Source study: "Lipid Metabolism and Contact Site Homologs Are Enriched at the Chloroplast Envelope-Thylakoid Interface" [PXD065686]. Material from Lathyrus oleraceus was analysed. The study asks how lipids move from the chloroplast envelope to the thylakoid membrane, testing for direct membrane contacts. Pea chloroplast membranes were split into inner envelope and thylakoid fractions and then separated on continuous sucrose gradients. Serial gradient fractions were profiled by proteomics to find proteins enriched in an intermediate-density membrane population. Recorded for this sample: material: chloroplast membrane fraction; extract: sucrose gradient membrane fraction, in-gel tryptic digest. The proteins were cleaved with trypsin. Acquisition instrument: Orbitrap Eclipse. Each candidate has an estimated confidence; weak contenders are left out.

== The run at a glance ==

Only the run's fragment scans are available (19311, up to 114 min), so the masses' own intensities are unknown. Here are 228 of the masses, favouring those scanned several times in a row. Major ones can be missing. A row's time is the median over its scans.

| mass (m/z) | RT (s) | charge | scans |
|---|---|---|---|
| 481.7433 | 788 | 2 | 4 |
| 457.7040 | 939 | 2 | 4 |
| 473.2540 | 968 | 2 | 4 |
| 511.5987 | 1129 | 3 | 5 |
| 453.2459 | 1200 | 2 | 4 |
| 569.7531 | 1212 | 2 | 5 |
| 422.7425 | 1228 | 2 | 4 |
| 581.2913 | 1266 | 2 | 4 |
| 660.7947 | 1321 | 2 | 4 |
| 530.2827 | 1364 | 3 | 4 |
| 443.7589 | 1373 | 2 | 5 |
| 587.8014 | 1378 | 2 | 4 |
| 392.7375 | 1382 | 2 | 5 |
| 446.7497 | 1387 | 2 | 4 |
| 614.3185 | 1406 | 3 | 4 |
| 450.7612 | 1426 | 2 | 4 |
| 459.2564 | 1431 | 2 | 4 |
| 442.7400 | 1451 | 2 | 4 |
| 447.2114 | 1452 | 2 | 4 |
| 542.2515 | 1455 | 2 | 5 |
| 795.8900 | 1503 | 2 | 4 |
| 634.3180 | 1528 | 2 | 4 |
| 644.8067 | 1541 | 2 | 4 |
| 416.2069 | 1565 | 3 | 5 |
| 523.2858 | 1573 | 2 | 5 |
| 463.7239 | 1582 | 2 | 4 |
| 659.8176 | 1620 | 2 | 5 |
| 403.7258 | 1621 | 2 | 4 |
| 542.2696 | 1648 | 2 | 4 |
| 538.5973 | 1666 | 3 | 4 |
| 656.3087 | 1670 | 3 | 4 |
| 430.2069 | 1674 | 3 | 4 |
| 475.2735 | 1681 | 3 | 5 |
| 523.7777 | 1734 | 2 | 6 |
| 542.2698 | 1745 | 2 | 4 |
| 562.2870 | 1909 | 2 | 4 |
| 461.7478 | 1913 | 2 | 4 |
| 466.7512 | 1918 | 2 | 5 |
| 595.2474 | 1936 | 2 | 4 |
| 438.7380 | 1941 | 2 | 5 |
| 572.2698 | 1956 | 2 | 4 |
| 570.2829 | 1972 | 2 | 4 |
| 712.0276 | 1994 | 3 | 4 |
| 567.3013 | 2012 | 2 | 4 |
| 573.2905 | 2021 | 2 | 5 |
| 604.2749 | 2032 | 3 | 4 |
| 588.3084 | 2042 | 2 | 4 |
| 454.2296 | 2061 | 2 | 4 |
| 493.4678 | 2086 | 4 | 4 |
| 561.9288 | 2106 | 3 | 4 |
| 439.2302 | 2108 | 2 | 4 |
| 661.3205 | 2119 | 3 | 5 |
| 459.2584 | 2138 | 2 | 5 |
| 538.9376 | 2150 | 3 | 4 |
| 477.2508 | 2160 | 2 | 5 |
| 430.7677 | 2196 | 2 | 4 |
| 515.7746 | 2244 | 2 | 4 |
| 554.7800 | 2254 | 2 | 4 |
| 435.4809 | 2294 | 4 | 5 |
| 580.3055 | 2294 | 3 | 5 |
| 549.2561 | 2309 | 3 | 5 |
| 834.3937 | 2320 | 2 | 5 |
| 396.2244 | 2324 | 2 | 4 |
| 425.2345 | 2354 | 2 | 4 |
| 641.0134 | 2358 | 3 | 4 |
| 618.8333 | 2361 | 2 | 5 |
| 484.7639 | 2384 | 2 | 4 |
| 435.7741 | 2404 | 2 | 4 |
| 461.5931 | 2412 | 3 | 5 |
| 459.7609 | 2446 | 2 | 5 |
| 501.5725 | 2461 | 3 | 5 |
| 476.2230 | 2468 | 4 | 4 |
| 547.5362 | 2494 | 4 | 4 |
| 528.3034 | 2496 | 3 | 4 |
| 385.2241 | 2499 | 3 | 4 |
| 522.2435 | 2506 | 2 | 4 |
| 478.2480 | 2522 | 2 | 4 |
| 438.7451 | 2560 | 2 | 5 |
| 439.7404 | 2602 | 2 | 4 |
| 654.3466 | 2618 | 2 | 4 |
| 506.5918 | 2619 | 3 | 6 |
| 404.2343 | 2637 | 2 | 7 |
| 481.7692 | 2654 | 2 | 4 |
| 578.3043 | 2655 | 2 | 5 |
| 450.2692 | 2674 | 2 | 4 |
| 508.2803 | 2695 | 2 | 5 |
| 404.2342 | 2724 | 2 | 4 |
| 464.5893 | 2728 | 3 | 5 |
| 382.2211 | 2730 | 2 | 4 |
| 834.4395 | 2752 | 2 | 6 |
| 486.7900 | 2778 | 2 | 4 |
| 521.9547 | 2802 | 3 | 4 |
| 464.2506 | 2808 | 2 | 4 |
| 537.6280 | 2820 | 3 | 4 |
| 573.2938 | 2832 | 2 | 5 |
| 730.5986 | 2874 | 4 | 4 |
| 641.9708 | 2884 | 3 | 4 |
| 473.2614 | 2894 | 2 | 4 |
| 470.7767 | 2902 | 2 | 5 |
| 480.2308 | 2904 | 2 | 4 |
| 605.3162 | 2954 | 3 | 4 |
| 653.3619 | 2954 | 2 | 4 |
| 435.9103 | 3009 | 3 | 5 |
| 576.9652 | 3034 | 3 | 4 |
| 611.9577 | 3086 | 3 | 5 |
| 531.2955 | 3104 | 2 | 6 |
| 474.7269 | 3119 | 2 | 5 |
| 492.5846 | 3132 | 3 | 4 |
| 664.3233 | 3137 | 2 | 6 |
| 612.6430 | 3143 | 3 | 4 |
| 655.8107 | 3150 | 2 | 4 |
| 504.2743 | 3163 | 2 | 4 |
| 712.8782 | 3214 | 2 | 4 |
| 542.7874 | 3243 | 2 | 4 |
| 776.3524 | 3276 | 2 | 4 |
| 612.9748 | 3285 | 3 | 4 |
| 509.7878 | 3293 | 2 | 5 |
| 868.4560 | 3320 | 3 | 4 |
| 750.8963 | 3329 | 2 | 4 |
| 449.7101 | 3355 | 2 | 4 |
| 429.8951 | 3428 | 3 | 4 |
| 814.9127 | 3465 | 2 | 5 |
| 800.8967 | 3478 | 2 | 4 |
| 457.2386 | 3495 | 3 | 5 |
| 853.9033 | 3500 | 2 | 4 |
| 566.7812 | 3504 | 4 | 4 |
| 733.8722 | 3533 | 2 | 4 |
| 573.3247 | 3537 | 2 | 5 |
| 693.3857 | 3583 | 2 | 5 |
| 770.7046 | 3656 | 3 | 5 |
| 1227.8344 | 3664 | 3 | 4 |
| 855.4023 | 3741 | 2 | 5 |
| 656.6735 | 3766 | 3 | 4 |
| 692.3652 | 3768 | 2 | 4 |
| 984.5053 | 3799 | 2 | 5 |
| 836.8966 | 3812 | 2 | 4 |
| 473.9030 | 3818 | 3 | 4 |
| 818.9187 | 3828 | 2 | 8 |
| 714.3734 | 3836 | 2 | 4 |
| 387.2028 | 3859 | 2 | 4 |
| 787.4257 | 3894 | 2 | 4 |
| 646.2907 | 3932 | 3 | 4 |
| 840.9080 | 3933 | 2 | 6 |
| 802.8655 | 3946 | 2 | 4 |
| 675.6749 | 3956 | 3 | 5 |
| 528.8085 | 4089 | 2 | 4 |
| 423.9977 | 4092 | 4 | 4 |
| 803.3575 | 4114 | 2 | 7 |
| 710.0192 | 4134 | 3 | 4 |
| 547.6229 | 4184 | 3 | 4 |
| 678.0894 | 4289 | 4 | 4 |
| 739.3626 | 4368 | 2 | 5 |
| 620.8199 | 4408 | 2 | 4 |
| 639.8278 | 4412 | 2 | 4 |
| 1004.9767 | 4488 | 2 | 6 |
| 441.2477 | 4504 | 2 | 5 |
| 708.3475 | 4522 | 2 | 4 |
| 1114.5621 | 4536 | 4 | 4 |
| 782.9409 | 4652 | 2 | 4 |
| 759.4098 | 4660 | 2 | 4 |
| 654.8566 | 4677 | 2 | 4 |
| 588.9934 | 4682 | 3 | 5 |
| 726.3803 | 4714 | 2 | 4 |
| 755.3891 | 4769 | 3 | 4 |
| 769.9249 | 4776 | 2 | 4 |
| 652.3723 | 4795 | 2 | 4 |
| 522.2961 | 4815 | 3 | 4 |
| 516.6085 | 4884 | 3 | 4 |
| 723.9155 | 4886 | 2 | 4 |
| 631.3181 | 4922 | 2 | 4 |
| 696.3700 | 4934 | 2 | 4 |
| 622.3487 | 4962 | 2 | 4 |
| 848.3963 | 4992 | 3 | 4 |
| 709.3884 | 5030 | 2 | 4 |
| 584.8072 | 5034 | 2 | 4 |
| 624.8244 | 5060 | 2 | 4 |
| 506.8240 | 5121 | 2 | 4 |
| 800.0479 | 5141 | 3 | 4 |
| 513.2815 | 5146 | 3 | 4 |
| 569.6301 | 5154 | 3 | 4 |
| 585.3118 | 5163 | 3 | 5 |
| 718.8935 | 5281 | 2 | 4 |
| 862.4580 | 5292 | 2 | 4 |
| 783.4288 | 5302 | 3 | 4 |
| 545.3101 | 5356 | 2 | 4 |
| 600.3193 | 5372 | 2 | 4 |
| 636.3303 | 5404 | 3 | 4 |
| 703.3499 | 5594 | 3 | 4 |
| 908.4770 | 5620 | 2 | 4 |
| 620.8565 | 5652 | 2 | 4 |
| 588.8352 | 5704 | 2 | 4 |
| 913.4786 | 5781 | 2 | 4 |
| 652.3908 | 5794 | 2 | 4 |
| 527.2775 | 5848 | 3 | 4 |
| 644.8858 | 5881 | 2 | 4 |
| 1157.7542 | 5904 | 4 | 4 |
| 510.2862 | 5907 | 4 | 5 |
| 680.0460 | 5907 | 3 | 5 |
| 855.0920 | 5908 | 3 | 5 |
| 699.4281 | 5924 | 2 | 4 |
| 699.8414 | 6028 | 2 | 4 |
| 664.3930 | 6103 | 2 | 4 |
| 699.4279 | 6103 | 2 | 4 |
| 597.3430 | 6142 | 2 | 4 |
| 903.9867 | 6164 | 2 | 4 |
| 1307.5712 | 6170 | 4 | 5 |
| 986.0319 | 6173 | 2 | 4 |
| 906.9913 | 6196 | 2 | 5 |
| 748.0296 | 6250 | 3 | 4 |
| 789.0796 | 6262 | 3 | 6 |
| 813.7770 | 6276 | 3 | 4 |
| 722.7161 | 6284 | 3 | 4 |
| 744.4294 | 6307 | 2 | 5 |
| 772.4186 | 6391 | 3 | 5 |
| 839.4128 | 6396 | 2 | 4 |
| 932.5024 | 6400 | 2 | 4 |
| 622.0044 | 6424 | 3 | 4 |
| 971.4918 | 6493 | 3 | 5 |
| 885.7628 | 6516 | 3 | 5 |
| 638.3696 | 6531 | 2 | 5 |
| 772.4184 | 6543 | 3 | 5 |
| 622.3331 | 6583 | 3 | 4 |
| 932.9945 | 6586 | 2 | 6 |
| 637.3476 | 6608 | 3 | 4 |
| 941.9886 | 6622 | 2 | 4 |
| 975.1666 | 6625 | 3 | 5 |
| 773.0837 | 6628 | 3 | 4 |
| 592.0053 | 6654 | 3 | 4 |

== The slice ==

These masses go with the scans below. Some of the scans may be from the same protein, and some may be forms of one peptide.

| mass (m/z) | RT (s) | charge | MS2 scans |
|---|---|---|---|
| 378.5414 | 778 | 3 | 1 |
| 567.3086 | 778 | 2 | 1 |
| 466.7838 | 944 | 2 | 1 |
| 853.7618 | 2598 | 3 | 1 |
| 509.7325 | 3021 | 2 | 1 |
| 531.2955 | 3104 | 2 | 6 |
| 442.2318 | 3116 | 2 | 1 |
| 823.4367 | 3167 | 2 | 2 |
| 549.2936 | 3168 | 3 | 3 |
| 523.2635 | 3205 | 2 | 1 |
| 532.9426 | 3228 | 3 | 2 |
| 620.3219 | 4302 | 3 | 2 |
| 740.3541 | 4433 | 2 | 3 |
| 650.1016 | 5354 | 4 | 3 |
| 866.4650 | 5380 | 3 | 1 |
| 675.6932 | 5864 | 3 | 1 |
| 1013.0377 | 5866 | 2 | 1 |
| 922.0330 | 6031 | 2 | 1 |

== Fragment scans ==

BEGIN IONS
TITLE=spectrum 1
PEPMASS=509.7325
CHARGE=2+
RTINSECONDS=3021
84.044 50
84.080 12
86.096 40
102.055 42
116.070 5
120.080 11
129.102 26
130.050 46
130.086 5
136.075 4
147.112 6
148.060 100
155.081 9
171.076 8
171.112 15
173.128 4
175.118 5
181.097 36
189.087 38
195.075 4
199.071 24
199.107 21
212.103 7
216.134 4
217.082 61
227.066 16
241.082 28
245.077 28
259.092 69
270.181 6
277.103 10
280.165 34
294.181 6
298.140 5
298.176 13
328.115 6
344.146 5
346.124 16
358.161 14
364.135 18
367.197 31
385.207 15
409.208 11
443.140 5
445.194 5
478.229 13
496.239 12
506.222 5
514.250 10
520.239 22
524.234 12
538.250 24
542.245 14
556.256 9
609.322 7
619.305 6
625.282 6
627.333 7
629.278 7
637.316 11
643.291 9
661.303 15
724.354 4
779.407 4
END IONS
Assignment: EDLPTVSEE (confidence 0.99)
Peak assignments: {"148.060": "y1", "259.092": "y2-H2O", "217.082": "a2", "84.044": "imm E-H2O", "130.050": "y1-H2O", "102.055": "a1", "86.096": "imm L/I", "181.097": "internal-PT-H2O", "280.165": "internal-PTV-H2O", "245.077": "b2", "538.250": "b5-H2O", "199.107": "internal-PT", "364.135": "y3", "346.124": "y3-H2O", "227.066": "b2-H2O", "385.207": "internal-PTVS", "661.303": "y6", "171.112": "internal-PT-CO", "358.161": "b3", "298.176": "internal-PTV", "637.316": "b6-H2O", "277.103": "y2", "514.250": "internal-PTVSE", "556.256": "b5", "643.291": "y6-H2O", "445.194": "y4-H2O", "724.354": "b7-H2O"}

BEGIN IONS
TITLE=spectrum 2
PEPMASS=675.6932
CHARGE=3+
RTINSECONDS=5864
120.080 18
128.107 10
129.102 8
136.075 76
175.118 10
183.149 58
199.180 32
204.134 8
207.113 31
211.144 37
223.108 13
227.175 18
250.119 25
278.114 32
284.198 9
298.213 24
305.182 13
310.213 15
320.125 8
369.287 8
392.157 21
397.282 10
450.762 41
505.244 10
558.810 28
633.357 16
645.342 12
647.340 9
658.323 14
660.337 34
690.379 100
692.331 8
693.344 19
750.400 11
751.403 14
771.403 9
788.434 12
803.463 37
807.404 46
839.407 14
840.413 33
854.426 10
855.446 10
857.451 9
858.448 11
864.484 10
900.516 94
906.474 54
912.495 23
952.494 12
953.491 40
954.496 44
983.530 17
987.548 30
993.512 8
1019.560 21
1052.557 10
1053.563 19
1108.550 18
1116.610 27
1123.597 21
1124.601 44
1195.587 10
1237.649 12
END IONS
Assignment: NYNIGLLSYSPLGGGTLTGK (confidence 0.99)
Peak assignments: {"690.379": "y8", "900.516": "y10", "136.075": "imm Y", "450.762": "y10^2", "803.463": "y9", "278.114": "b2", "987.548": "y11", "250.119": "a2", "392.157": "b3", "633.357": "y7", "658.323": "b6-NH3", "305.182": "y3", "1237.649": "y13", "788.434": "b7", "505.244": "b4", "771.403": "b7-NH3", "284.198": "internal-IGL", "857.451": "b8-H2O", "204.134": "y2", "129.102": "y1-H2O"}
Another precursor seems to contribute: LIAVIFPSFGER (2+), giving y1 175.118, b2 227.175, b3 298.213, b4 397.282, y7 839.407, y8 952.494

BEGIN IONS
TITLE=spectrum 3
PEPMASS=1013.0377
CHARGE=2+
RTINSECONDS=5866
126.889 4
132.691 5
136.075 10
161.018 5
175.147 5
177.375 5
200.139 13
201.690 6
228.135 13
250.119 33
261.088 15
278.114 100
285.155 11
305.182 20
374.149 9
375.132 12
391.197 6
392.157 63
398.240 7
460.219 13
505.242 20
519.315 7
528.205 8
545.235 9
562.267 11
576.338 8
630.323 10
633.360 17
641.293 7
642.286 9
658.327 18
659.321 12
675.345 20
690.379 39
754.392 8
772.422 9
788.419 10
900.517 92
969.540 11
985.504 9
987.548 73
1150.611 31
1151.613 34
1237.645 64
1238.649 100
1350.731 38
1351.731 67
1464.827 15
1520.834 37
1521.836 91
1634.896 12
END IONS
The same neutral mass as scan 2, at another charge and at about the same time. Shared peaks include that scan's b3, b4, y3, y7, y8, y10, y11 and y13.
Assignment: NYNIGLLSYSPLGGGTLTGK (confidence 0.99)
Peak assignments: {"278.114": "b2", "900.517": "y10", "987.548": "y11", "1237.645": "y13", "392.157": "b3", "690.379": "y8", "1350.731": "y14", "1520.834": "y16", "1151.613": "y12 13C", "250.119": "a2", "1150.611": "y12", "675.345": "b6", "305.182": "y3", "505.242": "b4", "658.327": "b6-NH3", "633.360": "y7", "261.088": "b2-NH3", "228.135": "internal-NI", "200.139": "internal-NI-CO", "375.132": "b3-NH3", "562.267": "b5", "285.155": "internal-NIG", "969.540": "y11-H2O", "136.075": "imm Y", "545.235": "b5-NH3", "374.149": "b3-H2O", "576.338": "y6", "519.315": "y5", "398.240": "internal-NIGL", "391.197": "internal-YNI"}

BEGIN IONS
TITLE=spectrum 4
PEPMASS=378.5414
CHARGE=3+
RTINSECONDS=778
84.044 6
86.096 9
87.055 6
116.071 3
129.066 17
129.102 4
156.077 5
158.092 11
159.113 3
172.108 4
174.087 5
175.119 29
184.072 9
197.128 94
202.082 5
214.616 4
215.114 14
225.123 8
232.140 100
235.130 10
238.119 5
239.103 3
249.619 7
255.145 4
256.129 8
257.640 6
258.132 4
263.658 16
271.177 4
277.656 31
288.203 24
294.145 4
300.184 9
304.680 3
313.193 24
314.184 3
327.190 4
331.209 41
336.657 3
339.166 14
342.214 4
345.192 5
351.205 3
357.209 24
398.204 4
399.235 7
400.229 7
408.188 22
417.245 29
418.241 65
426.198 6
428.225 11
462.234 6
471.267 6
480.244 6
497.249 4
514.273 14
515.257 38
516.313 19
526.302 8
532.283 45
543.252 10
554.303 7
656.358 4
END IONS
Assignment: RKEGM(ox)VELR (confidence 0.99)
Peak assignments: {"417.245": "y3", "175.119": "y1", "357.209": "parent-CH4SO^3", "288.203": "y2", "516.313": "y4", "158.092": "y1-NH3", "86.096": "imm L/I", "554.303": "b5-CH4SO", "399.235": "y3-H2O", "84.044": "imm E-H2O", "471.267": "b4", "271.177": "y2-NH3"}

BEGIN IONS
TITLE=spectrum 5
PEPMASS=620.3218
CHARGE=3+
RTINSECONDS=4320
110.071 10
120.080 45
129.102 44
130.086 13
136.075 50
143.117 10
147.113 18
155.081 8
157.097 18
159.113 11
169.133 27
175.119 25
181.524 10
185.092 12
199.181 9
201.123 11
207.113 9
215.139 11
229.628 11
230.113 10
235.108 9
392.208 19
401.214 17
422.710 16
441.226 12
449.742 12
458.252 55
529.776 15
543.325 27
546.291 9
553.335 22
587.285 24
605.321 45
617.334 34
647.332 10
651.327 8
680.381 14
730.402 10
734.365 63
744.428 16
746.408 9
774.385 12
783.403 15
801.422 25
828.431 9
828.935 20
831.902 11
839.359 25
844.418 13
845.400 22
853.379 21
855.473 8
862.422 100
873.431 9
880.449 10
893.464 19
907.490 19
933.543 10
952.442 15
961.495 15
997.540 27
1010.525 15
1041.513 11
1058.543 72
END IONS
Assignment: LKEVM(ox)PSPVQEFPWR (confidence 0.99)
Peak assignments: {"862.422": "y6", "1058.543": "y8", "734.365": "y5", "458.252": "y3", "120.080": "imm F", "605.321": "y4", "617.334": "b5", "997.540": "b9", "175.119": "y1", "801.422": "b7", "553.335": "b5-CH4SO", "845.400": "y6-NH3", "392.208": "b7-H2O^2", "157.097": "internal-PS-CO", "401.214": "b7^2", "422.710": "y6-H2O^2", "529.776": "y8^2", "783.403": "b7-H2O", "961.495": "y7", "844.418": "y6-H2O", "185.092": "internal-PS", "441.226": "y3-NH3", "449.742": "b8^2", "1041.513": "y8-NH3", "229.628": "y3^2", "933.543": "b9-CH4SO"}

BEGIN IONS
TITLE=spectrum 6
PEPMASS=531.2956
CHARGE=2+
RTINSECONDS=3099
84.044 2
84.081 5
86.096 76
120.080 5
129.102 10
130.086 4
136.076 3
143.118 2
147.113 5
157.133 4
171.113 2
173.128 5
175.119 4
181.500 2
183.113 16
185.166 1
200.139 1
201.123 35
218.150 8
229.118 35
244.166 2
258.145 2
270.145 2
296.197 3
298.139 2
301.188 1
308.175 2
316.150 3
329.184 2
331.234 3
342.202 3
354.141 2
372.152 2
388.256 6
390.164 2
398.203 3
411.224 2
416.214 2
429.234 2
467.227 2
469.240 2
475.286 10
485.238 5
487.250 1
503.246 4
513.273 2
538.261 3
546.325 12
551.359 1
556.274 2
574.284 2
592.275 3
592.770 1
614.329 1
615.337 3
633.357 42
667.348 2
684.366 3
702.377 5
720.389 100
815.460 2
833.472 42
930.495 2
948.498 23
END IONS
Assignment: LDISSASGLAK (confidence 0.99)
Peak assignments: {"720.389": "y8", "86.096": "imm L/I", "833.472": "y9", "633.357": "y7", "201.123": "a2", "229.118": "b2", "948.498": "y10", "546.325": "y6", "475.286": "y5", "129.102": "y1-H2O", "218.150": "y2", "388.256": "y4", "702.377": "y8-H2O", "147.113": "y1", "84.081": "imm K-NH3", "130.086": "y1-NH3", "316.150": "internal-DIS", "331.234": "y3", "342.202": "b3", "329.184": "internal-ASGL", "429.234": "b4", "411.224": "b4-H2O", "308.175": "y7-H2O^2", "815.460": "y9-H2O", "298.139": "internal-DIS-H2O", "171.113": "internal-GL", "258.145": "internal-SGL", "930.495": "y10-H2O", "143.118": "internal-GL-CO", "200.139": "y2-H2O"}

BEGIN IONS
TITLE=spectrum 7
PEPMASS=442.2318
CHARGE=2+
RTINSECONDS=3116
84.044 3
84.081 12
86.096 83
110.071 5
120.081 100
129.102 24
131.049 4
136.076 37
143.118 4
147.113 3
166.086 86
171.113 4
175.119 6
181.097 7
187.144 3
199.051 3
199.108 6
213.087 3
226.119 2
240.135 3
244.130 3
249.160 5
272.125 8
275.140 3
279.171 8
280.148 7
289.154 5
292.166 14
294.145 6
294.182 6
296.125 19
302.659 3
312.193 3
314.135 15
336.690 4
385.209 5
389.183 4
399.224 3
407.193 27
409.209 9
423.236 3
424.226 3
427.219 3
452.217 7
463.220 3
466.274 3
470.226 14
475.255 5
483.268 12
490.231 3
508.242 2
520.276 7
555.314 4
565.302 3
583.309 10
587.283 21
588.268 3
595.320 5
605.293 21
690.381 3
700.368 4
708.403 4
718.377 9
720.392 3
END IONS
Assignment: YKDPTIF (confidence 0.99)
Peak assignments: {"120.081": "imm F", "166.086": "y1", "86.096": "imm L/I", "136.076": "imm Y", "407.193": "b3", "605.293": "b5", "587.283": "b5-H2O", "296.125": "internal-DPT-H2O", "314.135": "internal-DPT", "292.166": "b2", "84.081": "imm K-NH3", "718.377": "b6", "279.171": "y2", "181.097": "internal-PT-H2O", "294.182": "internal-PTI-H2O", "294.145": "b5-H2O^2", "199.108": "internal-PT", "700.368": "b6-H2O", "171.113": "internal-PT-CO", "389.183": "b3-H2O", "588.268": "b5-NH3", "720.392": "y6", "244.130": "internal-KD", "312.193": "internal-PTI", "427.219": "internal-DPTI", "213.087": "internal-DP", "690.381": "a6", "275.140": "b2-NH3"}

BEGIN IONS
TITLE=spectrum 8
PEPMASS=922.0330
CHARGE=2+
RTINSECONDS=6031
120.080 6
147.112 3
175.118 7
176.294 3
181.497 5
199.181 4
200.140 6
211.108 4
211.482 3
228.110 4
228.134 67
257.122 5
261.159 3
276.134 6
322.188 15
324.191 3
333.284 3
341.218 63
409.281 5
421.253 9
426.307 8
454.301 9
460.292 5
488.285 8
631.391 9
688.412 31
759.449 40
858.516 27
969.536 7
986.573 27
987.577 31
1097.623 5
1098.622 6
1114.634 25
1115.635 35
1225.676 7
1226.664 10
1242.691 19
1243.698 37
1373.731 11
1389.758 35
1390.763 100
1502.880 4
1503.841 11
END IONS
Assignment: LNLIFQQQVAGPIVFR (confidence 0.99)
Peak assignments: {"228.134": "b2", "341.218": "b3", "759.449": "y7", "1389.758": "y12", "987.577": "y9 13C", "688.412": "y6", "986.573": "y9", "858.516": "y8", "1114.634": "y10", "1242.691": "y11", "322.188": "y2", "454.301": "b4", "631.391": "y5", "421.253": "y3", "488.285": "internal-NLIF", "426.307": "a4", "175.118": "y1", "1225.676": "y11-NH3", "120.080": "imm F", "276.134": "internal-FQ", "200.140": "a2", "257.122": "internal-QQ", "211.108": "b2-NH3", "261.159": "internal-IF", "324.191": "b3-NH3"}

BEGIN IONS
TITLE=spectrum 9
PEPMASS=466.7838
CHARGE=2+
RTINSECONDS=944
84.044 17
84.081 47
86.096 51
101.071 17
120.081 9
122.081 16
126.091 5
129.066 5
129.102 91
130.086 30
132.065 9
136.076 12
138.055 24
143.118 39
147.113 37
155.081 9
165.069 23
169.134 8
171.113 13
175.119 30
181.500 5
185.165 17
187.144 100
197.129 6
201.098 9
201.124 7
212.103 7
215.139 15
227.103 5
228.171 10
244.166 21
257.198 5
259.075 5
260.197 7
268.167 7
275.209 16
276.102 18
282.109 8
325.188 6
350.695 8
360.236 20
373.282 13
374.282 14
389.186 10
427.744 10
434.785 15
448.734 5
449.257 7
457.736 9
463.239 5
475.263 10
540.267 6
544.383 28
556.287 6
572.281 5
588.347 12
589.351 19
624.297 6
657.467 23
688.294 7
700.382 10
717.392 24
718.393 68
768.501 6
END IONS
Assignment: M(ox)QIGIVKK (confidence 0.99)
Peak assignments: {"129.102": "y1-H2O", "86.096": "imm L/I", "84.081": "imm K-NH3", "147.113": "y1", "130.086": "y1-NH3", "544.383": "y5", "657.467": "y6", "276.102": "b2", "84.044": "imm Q-NH3", "101.071": "imm Q", "275.209": "y2", "434.785": "parent-CH4SO^2", "389.186": "b3", "212.103": "b2-CH4SO", "768.501": "y7-NH3", "325.188": "b3-CH4SO", "257.198": "y2-H2O", "259.075": "b2-NH3"}

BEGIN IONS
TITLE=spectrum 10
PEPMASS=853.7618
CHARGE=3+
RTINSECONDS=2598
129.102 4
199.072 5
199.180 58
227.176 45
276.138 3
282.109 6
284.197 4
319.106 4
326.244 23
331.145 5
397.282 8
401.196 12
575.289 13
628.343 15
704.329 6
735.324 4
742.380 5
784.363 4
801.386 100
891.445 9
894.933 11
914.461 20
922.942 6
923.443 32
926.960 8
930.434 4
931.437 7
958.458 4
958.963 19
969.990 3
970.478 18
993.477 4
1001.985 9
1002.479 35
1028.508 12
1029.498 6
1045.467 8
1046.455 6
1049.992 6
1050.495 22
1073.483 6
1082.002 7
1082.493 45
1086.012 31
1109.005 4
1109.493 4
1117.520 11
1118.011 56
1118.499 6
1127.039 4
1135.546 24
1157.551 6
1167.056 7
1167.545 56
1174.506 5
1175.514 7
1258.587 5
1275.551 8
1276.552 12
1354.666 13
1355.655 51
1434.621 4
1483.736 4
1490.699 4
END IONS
Assignment: IIVAC(cam)SAGGTM(ox)KPTQNLPEGQQSR (confidence 0.99)
Peak assignments: {"801.386": "y7", "199.180": "a2", "227.176": "b2", "326.244": "b3", "914.461": "y8", "575.289": "y5", "1354.666": "y12", "401.196": "y7^2", "1028.508": "y9", "1117.520": "y21^2", "1001.985": "y19^2", "397.282": "b4", "1082.002": "y20^2", "1167.056": "y22^2", "922.942": "y17^2", "1073.483": "y20-NH3^2", "704.329": "y6", "331.145": "internal-VAC(cam)", "1109.005": "y21-NH3^2", "958.458": "y18^2", "993.477": "y19-NH3^2", "284.197": "internal-IVA", "784.363": "y7-NH3", "319.106": "internal-AC(cam)S", "969.990": "y19-CH4SO^2"}

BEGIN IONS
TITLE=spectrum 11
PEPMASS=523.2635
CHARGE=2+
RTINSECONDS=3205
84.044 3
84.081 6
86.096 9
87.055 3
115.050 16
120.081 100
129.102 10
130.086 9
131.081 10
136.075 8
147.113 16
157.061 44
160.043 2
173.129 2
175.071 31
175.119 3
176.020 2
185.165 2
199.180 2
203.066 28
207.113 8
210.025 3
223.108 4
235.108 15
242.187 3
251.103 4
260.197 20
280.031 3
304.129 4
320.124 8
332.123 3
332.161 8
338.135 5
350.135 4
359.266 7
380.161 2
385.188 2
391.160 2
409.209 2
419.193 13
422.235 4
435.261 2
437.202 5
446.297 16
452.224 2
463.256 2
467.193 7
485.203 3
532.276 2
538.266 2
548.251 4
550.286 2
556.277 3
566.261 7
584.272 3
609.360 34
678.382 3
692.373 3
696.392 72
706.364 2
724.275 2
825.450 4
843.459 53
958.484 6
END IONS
Assignment: SDFSYSVIK (confidence 0.99)
Peak assignments: {"120.081": "imm F", "696.392": "y6", "843.459": "y7", "609.360": "y5", "175.071": "a2", "203.066": "b2", "260.197": "y2", "446.297": "y4", "147.113": "y1", "235.108": "internal-FS", "129.102": "y1-H2O", "86.096": "imm L/I", "130.086": "y1-NH3", "136.075": "imm Y", "207.113": "internal-FS-CO", "320.124": "internal-SYS-H2O", "359.266": "y3", "84.081": "imm K-NH3", "958.484": "y8", "338.135": "internal-SYS", "437.202": "internal-SYSV", "223.108": "internal-SY-CO", "251.103": "internal-SY", "350.135": "b3", "825.450": "y7-H2O", "422.235": "y7^2", "485.203": "internal-FSYS", "332.123": "b3-H2O", "242.187": "y2-H2O", "678.382": "y6-H2O", "463.256": "internal-YSVI"}

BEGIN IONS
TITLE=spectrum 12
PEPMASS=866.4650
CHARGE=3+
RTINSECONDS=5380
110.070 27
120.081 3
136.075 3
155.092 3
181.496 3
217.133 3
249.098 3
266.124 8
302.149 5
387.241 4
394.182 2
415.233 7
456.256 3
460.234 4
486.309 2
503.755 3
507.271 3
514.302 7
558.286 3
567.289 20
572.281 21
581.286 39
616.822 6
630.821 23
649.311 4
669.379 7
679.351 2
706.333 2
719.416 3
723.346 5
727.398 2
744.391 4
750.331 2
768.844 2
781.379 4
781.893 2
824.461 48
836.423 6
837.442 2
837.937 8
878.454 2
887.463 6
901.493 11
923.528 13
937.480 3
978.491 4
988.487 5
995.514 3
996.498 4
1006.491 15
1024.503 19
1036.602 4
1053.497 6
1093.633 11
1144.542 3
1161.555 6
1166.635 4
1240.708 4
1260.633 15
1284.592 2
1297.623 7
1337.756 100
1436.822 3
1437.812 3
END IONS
Assignment: HQQLSELTSHVPFGIVPSLAPSPR (confidence 0.99)
Peak assignments: {"1337.756": "y13", "824.461": "y8", "581.286": "b10^2", "110.070": "imm H", "630.821": "b11^2", "572.281": "b10-H2O^2", "1024.503": "b9", "1260.633": "b11", "1006.491": "b9-H2O", "923.528": "y9", "1093.633": "y11", "266.124": "b2", "837.937": "b15^2", "415.233": "internal-PFGI", "669.379": "y13^2", "514.302": "internal-PFGIV", "1161.555": "b10", "836.423": "b7", "887.463": "b16^2", "723.346": "b6", "302.149": "internal-PFG", "1240.708": "y12", "781.379": "b14^2", "1036.602": "y10", "1166.635": "y22^2", "460.234": "b8-H2O^2", "249.098": "b2-NH3", "1436.822": "y14", "507.271": "b4", "456.256": "y4", "937.480": "b8", "503.755": "b9-H2O^2", "1144.542": "b10-NH3", "120.081": "imm F", "394.182": "b3", "878.454": "b16-H2O^2", "727.398": "y7", "679.351": "b12^2"}

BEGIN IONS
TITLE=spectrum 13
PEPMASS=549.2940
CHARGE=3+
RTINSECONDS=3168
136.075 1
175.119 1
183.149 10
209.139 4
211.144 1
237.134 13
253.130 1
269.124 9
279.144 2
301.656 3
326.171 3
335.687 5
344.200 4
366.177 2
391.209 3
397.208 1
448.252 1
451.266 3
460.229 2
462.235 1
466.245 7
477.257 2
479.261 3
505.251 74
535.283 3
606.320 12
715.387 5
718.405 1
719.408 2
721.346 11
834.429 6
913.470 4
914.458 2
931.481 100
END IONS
Assignment: HVPGNPIPLDASVSSR (confidence 0.99)
Peak assignments: {"931.481": "y9", "505.251": "b5", "237.134": "b2", "606.320": "y6", "721.346": "y7", "183.149": "internal-PI-CO", "269.124": "internal-PGN", "466.245": "y9^2", "834.429": "y8", "715.387": "b7", "209.139": "a2", "913.470": "y9-H2O", "326.171": "internal-PLD", "391.209": "b4", "479.261": "internal-PGNPI", "535.283": "y5", "301.656": "b6^2", "914.458": "y9-NH3", "366.177": "internal-PGNP", "477.257": "a5", "397.208": "internal-PLDA", "448.252": "y4", "211.144": "internal-PI", "253.130": "b5^2", "175.119": "y1"}

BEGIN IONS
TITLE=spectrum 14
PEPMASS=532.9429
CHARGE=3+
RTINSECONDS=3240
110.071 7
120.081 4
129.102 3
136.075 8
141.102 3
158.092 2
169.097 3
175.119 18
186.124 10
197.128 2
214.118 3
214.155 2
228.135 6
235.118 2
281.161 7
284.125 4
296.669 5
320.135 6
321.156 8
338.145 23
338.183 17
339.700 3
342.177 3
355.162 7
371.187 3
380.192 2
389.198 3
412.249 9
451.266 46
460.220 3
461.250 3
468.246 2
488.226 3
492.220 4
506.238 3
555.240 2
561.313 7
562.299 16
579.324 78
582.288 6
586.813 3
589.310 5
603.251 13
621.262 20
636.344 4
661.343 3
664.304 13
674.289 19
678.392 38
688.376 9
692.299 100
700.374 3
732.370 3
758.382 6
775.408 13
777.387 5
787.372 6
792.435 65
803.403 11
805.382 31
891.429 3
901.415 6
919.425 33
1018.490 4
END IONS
Assignment: EAHPADAINVQIYR (confidence 0.99)
Peak assignments: {"692.299": "b7", "579.324": "y4", "792.435": "y6", "451.266": "y3", "678.392": "y5", "919.425": "b9", "805.382": "b8", "338.145": "b3", "621.262": "b6", "674.289": "b7-H2O", "175.119": "y1", "338.183": "y2", "562.299": "y4-NH3", "775.408": "y6-NH3", "664.304": "a7", "603.251": "b6-H2O", "186.124": "internal-NV-CO", "321.156": "y2-NH3", "136.075": "imm Y", "355.162": "internal-PADA", "561.313": "y4-H2O", "110.071": "imm H", "320.135": "b3-H2O", "228.135": "internal-IN", "901.415": "b9-H2O", "787.372": "b8-H2O", "582.288": "internal-PADAIN", "777.387": "a8", "284.125": "internal-PAD", "1018.490": "b10", "342.177": "internal-NVQ", "891.429": "a9", "169.097": "internal-PA", "214.118": "internal-NV", "488.226": "b5-H2O", "506.238": "b5", "141.102": "internal-PA-CO", "460.220": "b9^2", "339.700": "y5^2", "158.092": "y1-NH3", "468.246": "internal-PADAI", "235.118": "internal-HP"}

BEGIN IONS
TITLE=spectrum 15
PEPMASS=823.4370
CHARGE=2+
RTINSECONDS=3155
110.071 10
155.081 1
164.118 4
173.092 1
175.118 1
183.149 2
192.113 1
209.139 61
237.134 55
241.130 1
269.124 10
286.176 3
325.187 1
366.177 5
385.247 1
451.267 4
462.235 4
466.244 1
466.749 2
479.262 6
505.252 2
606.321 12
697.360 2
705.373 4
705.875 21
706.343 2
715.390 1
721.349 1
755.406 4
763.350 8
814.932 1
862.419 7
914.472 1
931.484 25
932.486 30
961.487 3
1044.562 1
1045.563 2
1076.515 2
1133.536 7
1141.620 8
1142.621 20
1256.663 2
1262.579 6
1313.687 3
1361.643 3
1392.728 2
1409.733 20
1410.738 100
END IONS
Same neutral mass as scan 13, at another charge and at about the same time. Recurring here: scan 13's b2, b5, b7, y1, y6, y7, y9 and y9^2.
Assignment: HVPGNPIPLDASVSSR (confidence 0.90)
Peak assignments: {"209.139": "a2", "237.134": "b2", "931.484": "y9", "1409.733": "y14", "606.321": "y6", "269.124": "internal-PGN", "110.071": "imm H", "1141.620": "y11", "479.262": "internal-PGNPI", "366.177": "internal-PGNP", "705.373": "y14^2", "505.252": "b5", "155.081": "internal-PG", "814.932": "parent-NH3^2", "1044.562": "y10", "175.118": "y1", "466.244": "y9^2", "721.349": "y7", "715.390": "b7", "325.187": "internal-NPI"}

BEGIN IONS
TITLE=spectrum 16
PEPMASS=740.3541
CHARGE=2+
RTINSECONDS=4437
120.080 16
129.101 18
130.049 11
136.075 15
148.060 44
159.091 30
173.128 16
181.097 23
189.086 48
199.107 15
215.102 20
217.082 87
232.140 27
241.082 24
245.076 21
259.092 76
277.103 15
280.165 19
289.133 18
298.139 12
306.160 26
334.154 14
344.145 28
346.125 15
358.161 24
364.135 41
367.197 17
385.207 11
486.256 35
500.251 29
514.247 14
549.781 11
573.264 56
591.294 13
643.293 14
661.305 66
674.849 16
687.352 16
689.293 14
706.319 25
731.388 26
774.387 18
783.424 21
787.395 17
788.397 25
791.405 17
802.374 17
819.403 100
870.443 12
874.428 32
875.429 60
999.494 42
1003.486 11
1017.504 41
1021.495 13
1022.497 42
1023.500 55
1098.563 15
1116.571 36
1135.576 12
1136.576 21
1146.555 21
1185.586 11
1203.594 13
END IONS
Compared with scan 1, this peptide measures about 461.24 Da heavier. Shared peaks include scan 1's y1, y2, y3 and y6. Shifted by that mass: scan 1's b2 to 706.319 (b5 here), b3 to 819.403 (b6 here), b5 to 1017.504 (b8 here).
Assignment: WFKEDLPTVSEE (confidence 0.99)
Peak assignments: {"819.403": "b6", "217.082": "internal-SE", "259.092": "y2-H2O", "661.305": "y6", "189.086": "internal-SE-CO", "148.060": "y1", "999.494": "b8-H2O", "1017.504": "b8", "364.135": "y3", "1116.571": "b9", "486.256": "internal-KEDL", "159.091": "imm W", "500.251": "b8-H2O^2", "306.160": "a2", "706.319": "b5", "358.161": "internal-EDL", "181.097": "internal-PT-H2O", "1146.555": "y10", "245.076": "internal-ED", "774.387": "y7", "791.405": "a6", "802.374": "b6-NH3", "120.080": "imm F", "199.107": "internal-PT", "1098.563": "b9-H2O", "346.125": "y3-H2O", "277.103": "y2", "514.247": "internal-PTVSE", "643.293": "y6-H2O", "689.293": "b5-NH3", "334.154": "b2", "591.294": "b4", "1203.594": "b10", "1185.586": "b10-H2O", "130.049": "y1-H2O", "385.207": "internal-PTVS", "549.781": "b9-H2O^2"}
Another precursor seems to contribute: VDELFSTIPEDGR (2+), giving b2 215.102, y2 232.140, b3 344.145, y5 573.264, y7 787.395, y8 874.428, y9 1021.495

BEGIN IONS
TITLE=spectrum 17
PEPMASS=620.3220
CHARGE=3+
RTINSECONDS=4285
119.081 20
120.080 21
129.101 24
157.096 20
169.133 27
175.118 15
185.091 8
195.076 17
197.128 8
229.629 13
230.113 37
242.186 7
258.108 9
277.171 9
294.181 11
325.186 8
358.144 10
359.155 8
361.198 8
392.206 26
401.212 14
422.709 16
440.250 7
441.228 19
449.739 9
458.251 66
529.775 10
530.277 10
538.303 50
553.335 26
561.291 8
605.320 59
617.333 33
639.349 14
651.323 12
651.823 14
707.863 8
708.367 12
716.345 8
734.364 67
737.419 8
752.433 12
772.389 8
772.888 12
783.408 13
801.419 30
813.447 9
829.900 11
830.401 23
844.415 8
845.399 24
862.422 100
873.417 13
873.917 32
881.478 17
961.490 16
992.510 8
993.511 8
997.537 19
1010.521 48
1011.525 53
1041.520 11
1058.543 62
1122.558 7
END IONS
Same precursor as scan 5. Shared peaks include scan 5's y3, y3^2, y4, y5, y6, y7, y8 and y8^2.
Assignment: LKEVM(ox)PSPVQEFPWR (confidence 0.99)
Peak assignments: {"862.422": "y6", "734.364": "y5", "458.251": "y3", "1058.543": "y8", "605.320": "y4", "230.113": "internal-QE-CO", "617.333": "b5", "801.419": "b7", "169.133": "internal-PV-CO", "553.335": "b5-CH4SO", "392.206": "b7-H2O^2", "845.399": "y6-NH3", "120.080": "imm F", "157.096": "internal-PS-CO", "441.228": "y3-NH3", "997.537": "b9", "422.709": "y6-H2O^2", "961.490": "y7", "175.118": "y1", "401.212": "b7^2", "783.408": "b7-H2O", "229.629": "y3^2", "1041.520": "y8-NH3", "530.277": "y8^2 13C", "529.775": "y8^2", "258.108": "internal-QE", "449.739": "b8^2", "737.419": "b7-CH4SO", "325.186": "internal-PVQ", "844.415": "y6-H2O", "197.128": "internal-PV", "361.198": "y2", "716.345": "y5-H2O", "185.091": "internal-PS", "242.186": "b2"}

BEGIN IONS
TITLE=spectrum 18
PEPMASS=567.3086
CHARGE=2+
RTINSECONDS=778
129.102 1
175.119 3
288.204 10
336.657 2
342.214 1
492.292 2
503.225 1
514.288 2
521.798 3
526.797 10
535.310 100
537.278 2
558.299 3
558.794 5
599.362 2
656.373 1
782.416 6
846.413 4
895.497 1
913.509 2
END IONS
Assignment: RKEGM(ox)VELR (confidence 0.90)
Peak assignments: {"535.310": "parent-CH4SO^2", "288.204": "y2", "782.416": "b7-CH4SO", "558.794": "parent-NH3^2", "846.413": "b7", "175.119": "y1", "558.299": "parent-H2O^2", "913.509": "y8-CH4SO", "895.497": "b8-CH4SO", "656.373": "y6-CH4SO"}

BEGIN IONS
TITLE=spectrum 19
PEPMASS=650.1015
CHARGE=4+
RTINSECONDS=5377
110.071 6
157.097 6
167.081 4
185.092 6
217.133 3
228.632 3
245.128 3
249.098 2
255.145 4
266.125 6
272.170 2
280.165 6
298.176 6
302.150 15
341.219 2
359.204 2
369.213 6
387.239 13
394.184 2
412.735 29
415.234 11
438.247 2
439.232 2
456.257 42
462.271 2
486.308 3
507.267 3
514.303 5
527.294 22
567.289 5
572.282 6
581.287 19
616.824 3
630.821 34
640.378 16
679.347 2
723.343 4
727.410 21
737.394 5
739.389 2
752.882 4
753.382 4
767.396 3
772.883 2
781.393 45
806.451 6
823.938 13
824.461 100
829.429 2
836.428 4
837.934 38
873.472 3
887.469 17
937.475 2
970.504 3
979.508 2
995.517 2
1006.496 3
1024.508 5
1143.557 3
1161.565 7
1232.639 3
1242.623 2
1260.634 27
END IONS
The same neutral mass as scan 12, in a different charge state and at about the same time. The peaks in common include that scan's b11^2, b12^2, b14^2, b15^2, b16^2, y4, y7 and y8.
Assignment: HQQLSELTSHVPFGIVPSLAPSPR (confidence 0.99)
Peak assignments: {"824.461": "y8", "781.393": "b14^2", "456.257": "y4", "837.934": "b15^2", "630.821": "b11^2", "412.735": "y8^2", "1260.634": "b11", "527.294": "y5", "727.410": "y7", "581.287": "b10^2", "887.469": "b16^2", "640.378": "y6", "302.150": "internal-PFG", "415.234": "internal-PFGI", "1161.565": "b10", "572.282": "b10-H2O^2", "185.092": "internal-PS", "369.213": "internal-PSLA", "806.451": "y8-H2O", "280.165": "internal-PSL-H2O", "110.071": "imm H", "298.176": "internal-PSL", "157.097": "internal-PS-CO", "266.125": "b2", "514.303": "internal-PFGIV", "1024.508": "b9", "753.382": "b13^2 13C", "167.081": "internal-PS-H2O", "752.882": "b13^2", "255.145": "y2-NH3", "836.428": "b7", "723.343": "b6", "1006.496": "b9-H2O", "1232.639": "a11", "245.128": "internal-PF", "228.632": "y4^2", "217.133": "internal-PF-CO", "507.267": "b4", "970.504": "b18-H2O^2", "1143.557": "b10-H2O", "249.098": "b2-NH3", "439.232": "y4-NH3", "272.170": "y2", "462.271": "y9^2", "1242.623": "b11-H2O", "937.475": "b8", "394.184": "b3", "679.347": "b12^2", "359.204": "y3", "772.883": "b14-NH3^2", "438.247": "y4-H2O", "979.508": "b18^2"}

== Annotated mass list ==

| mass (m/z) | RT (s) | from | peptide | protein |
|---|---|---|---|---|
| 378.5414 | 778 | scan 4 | RKEGM(ox)VELR | Protein TRIGALACTOSYLDIACYLGLYCEROL 4, chloroplastic (A0A9D5AVA2) |
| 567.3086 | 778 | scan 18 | RKEGM(ox)VELR | Protein TRIGALACTOSYLDIACYLGLYCEROL 4, chloroplastic (A0A9D5AVA2) |
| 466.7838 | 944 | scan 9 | M(ox)QIGIVKK | Embryo defective 1273 (A0A9D5A5A8) |
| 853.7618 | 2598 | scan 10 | IIVAC(cam)SAGGTM(ox)KPTQNLPEGQQSR | Rhodanese domain-containing protein (A0A9D4WPK6) |
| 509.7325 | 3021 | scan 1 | EDLPTVSEE | Rhodanese domain-containing protein (A0A9D4WPK6) |
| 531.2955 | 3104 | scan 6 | LDISSASGLAK | Protein TRIGALACTOSYLDIACYLGLYCEROL 4, chloroplastic (A0A9D5AVA2) |
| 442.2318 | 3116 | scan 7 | YKDPTIF | NADP-dependent oxidoreductase domain-containing protein (A0A9D4W998) |
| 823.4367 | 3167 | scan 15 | HVPGNPIPLDASVSSR | Protein TRIGALACTOSYLDIACYLGLYCEROL 4, chloroplastic (A0A9D5AVA2) |
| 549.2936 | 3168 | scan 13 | HVPGNPIPLDASVSSR | Protein TRIGALACTOSYLDIACYLGLYCEROL 4, chloroplastic (A0A9D5AVA2) |
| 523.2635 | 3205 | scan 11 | SDFSYSVIK | YdbS-like PH domain-containing protein (A0A9D4YDE2) |
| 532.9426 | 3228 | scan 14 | EAHPADAINVQIYR | Rhodanese domain-containing protein (A0A9D4WPK6) |
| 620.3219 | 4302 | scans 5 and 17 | LKEVM(ox)PSPVQEFPWR | Embryo defective 1273 (A0A9D5A5A8) |
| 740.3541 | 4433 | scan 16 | WFKEDLPTVSEE | Rhodanese domain-containing protein (A0A9D4WPK6) |
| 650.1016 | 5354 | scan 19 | HQQLSELTSHVPFGIVPSLAPSPR | Protein TRIGALACTOSYLDIACYLGLYCEROL 4, chloroplastic (A0A9D5AVA2) |
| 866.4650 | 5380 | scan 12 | HQQLSELTSHVPFGIVPSLAPSPR | Protein TRIGALACTOSYLDIACYLGLYCEROL 4, chloroplastic (A0A9D5AVA2) |
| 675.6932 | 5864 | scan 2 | NYNIGLLSYSPLGGGTLTGK | NADP-dependent oxidoreductase domain-containing protein (A0A9D4W998) |
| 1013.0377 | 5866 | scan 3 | NYNIGLLSYSPLGGGTLTGK | NADP-dependent oxidoreductase domain-containing protein (A0A9D4W998) |
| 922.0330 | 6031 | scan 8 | LNLIFQQQVAGPIVFR | Protein TRIGALACTOSYLDIACYLGLYCEROL 4, chloroplastic (A0A9D5AVA2) |

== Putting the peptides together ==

- Scans 1, 10, 14 and 16: 4 peptides of Rhodanese domain-containing protein (KIW84_052314, A0A9D4WPK6). These scans cover residues 116-129, 174-197 and 223-234 of its 234 residues.
- Scans 2, 3 and 7: 2 peptides of NADP-dependent oxidoreductase domain-containing protein (KIW84_063352, A0A9D4W998). These scans cover residues 289-308 and 411-417 of its 417 residues.
- Scans 4, 6, 8, 12, 13, 15, 18 and 19: 5 peptides of Protein TRIGALACTOSYLDIACYLGLYCEROL 4, chloroplastic (KIW84_046252, A0A9D5AVA2). These scans cover residues 29-44, 48-71, 362-372, 395-410 and 455-463 of its 467 residues.
- Scans 5, 9 and 17: 2 peptides of Embryo defective 1273 (KIW84_060512, A0A9D5A5A8). These scans cover residues 72-79 and 81-95 of its 236 residues.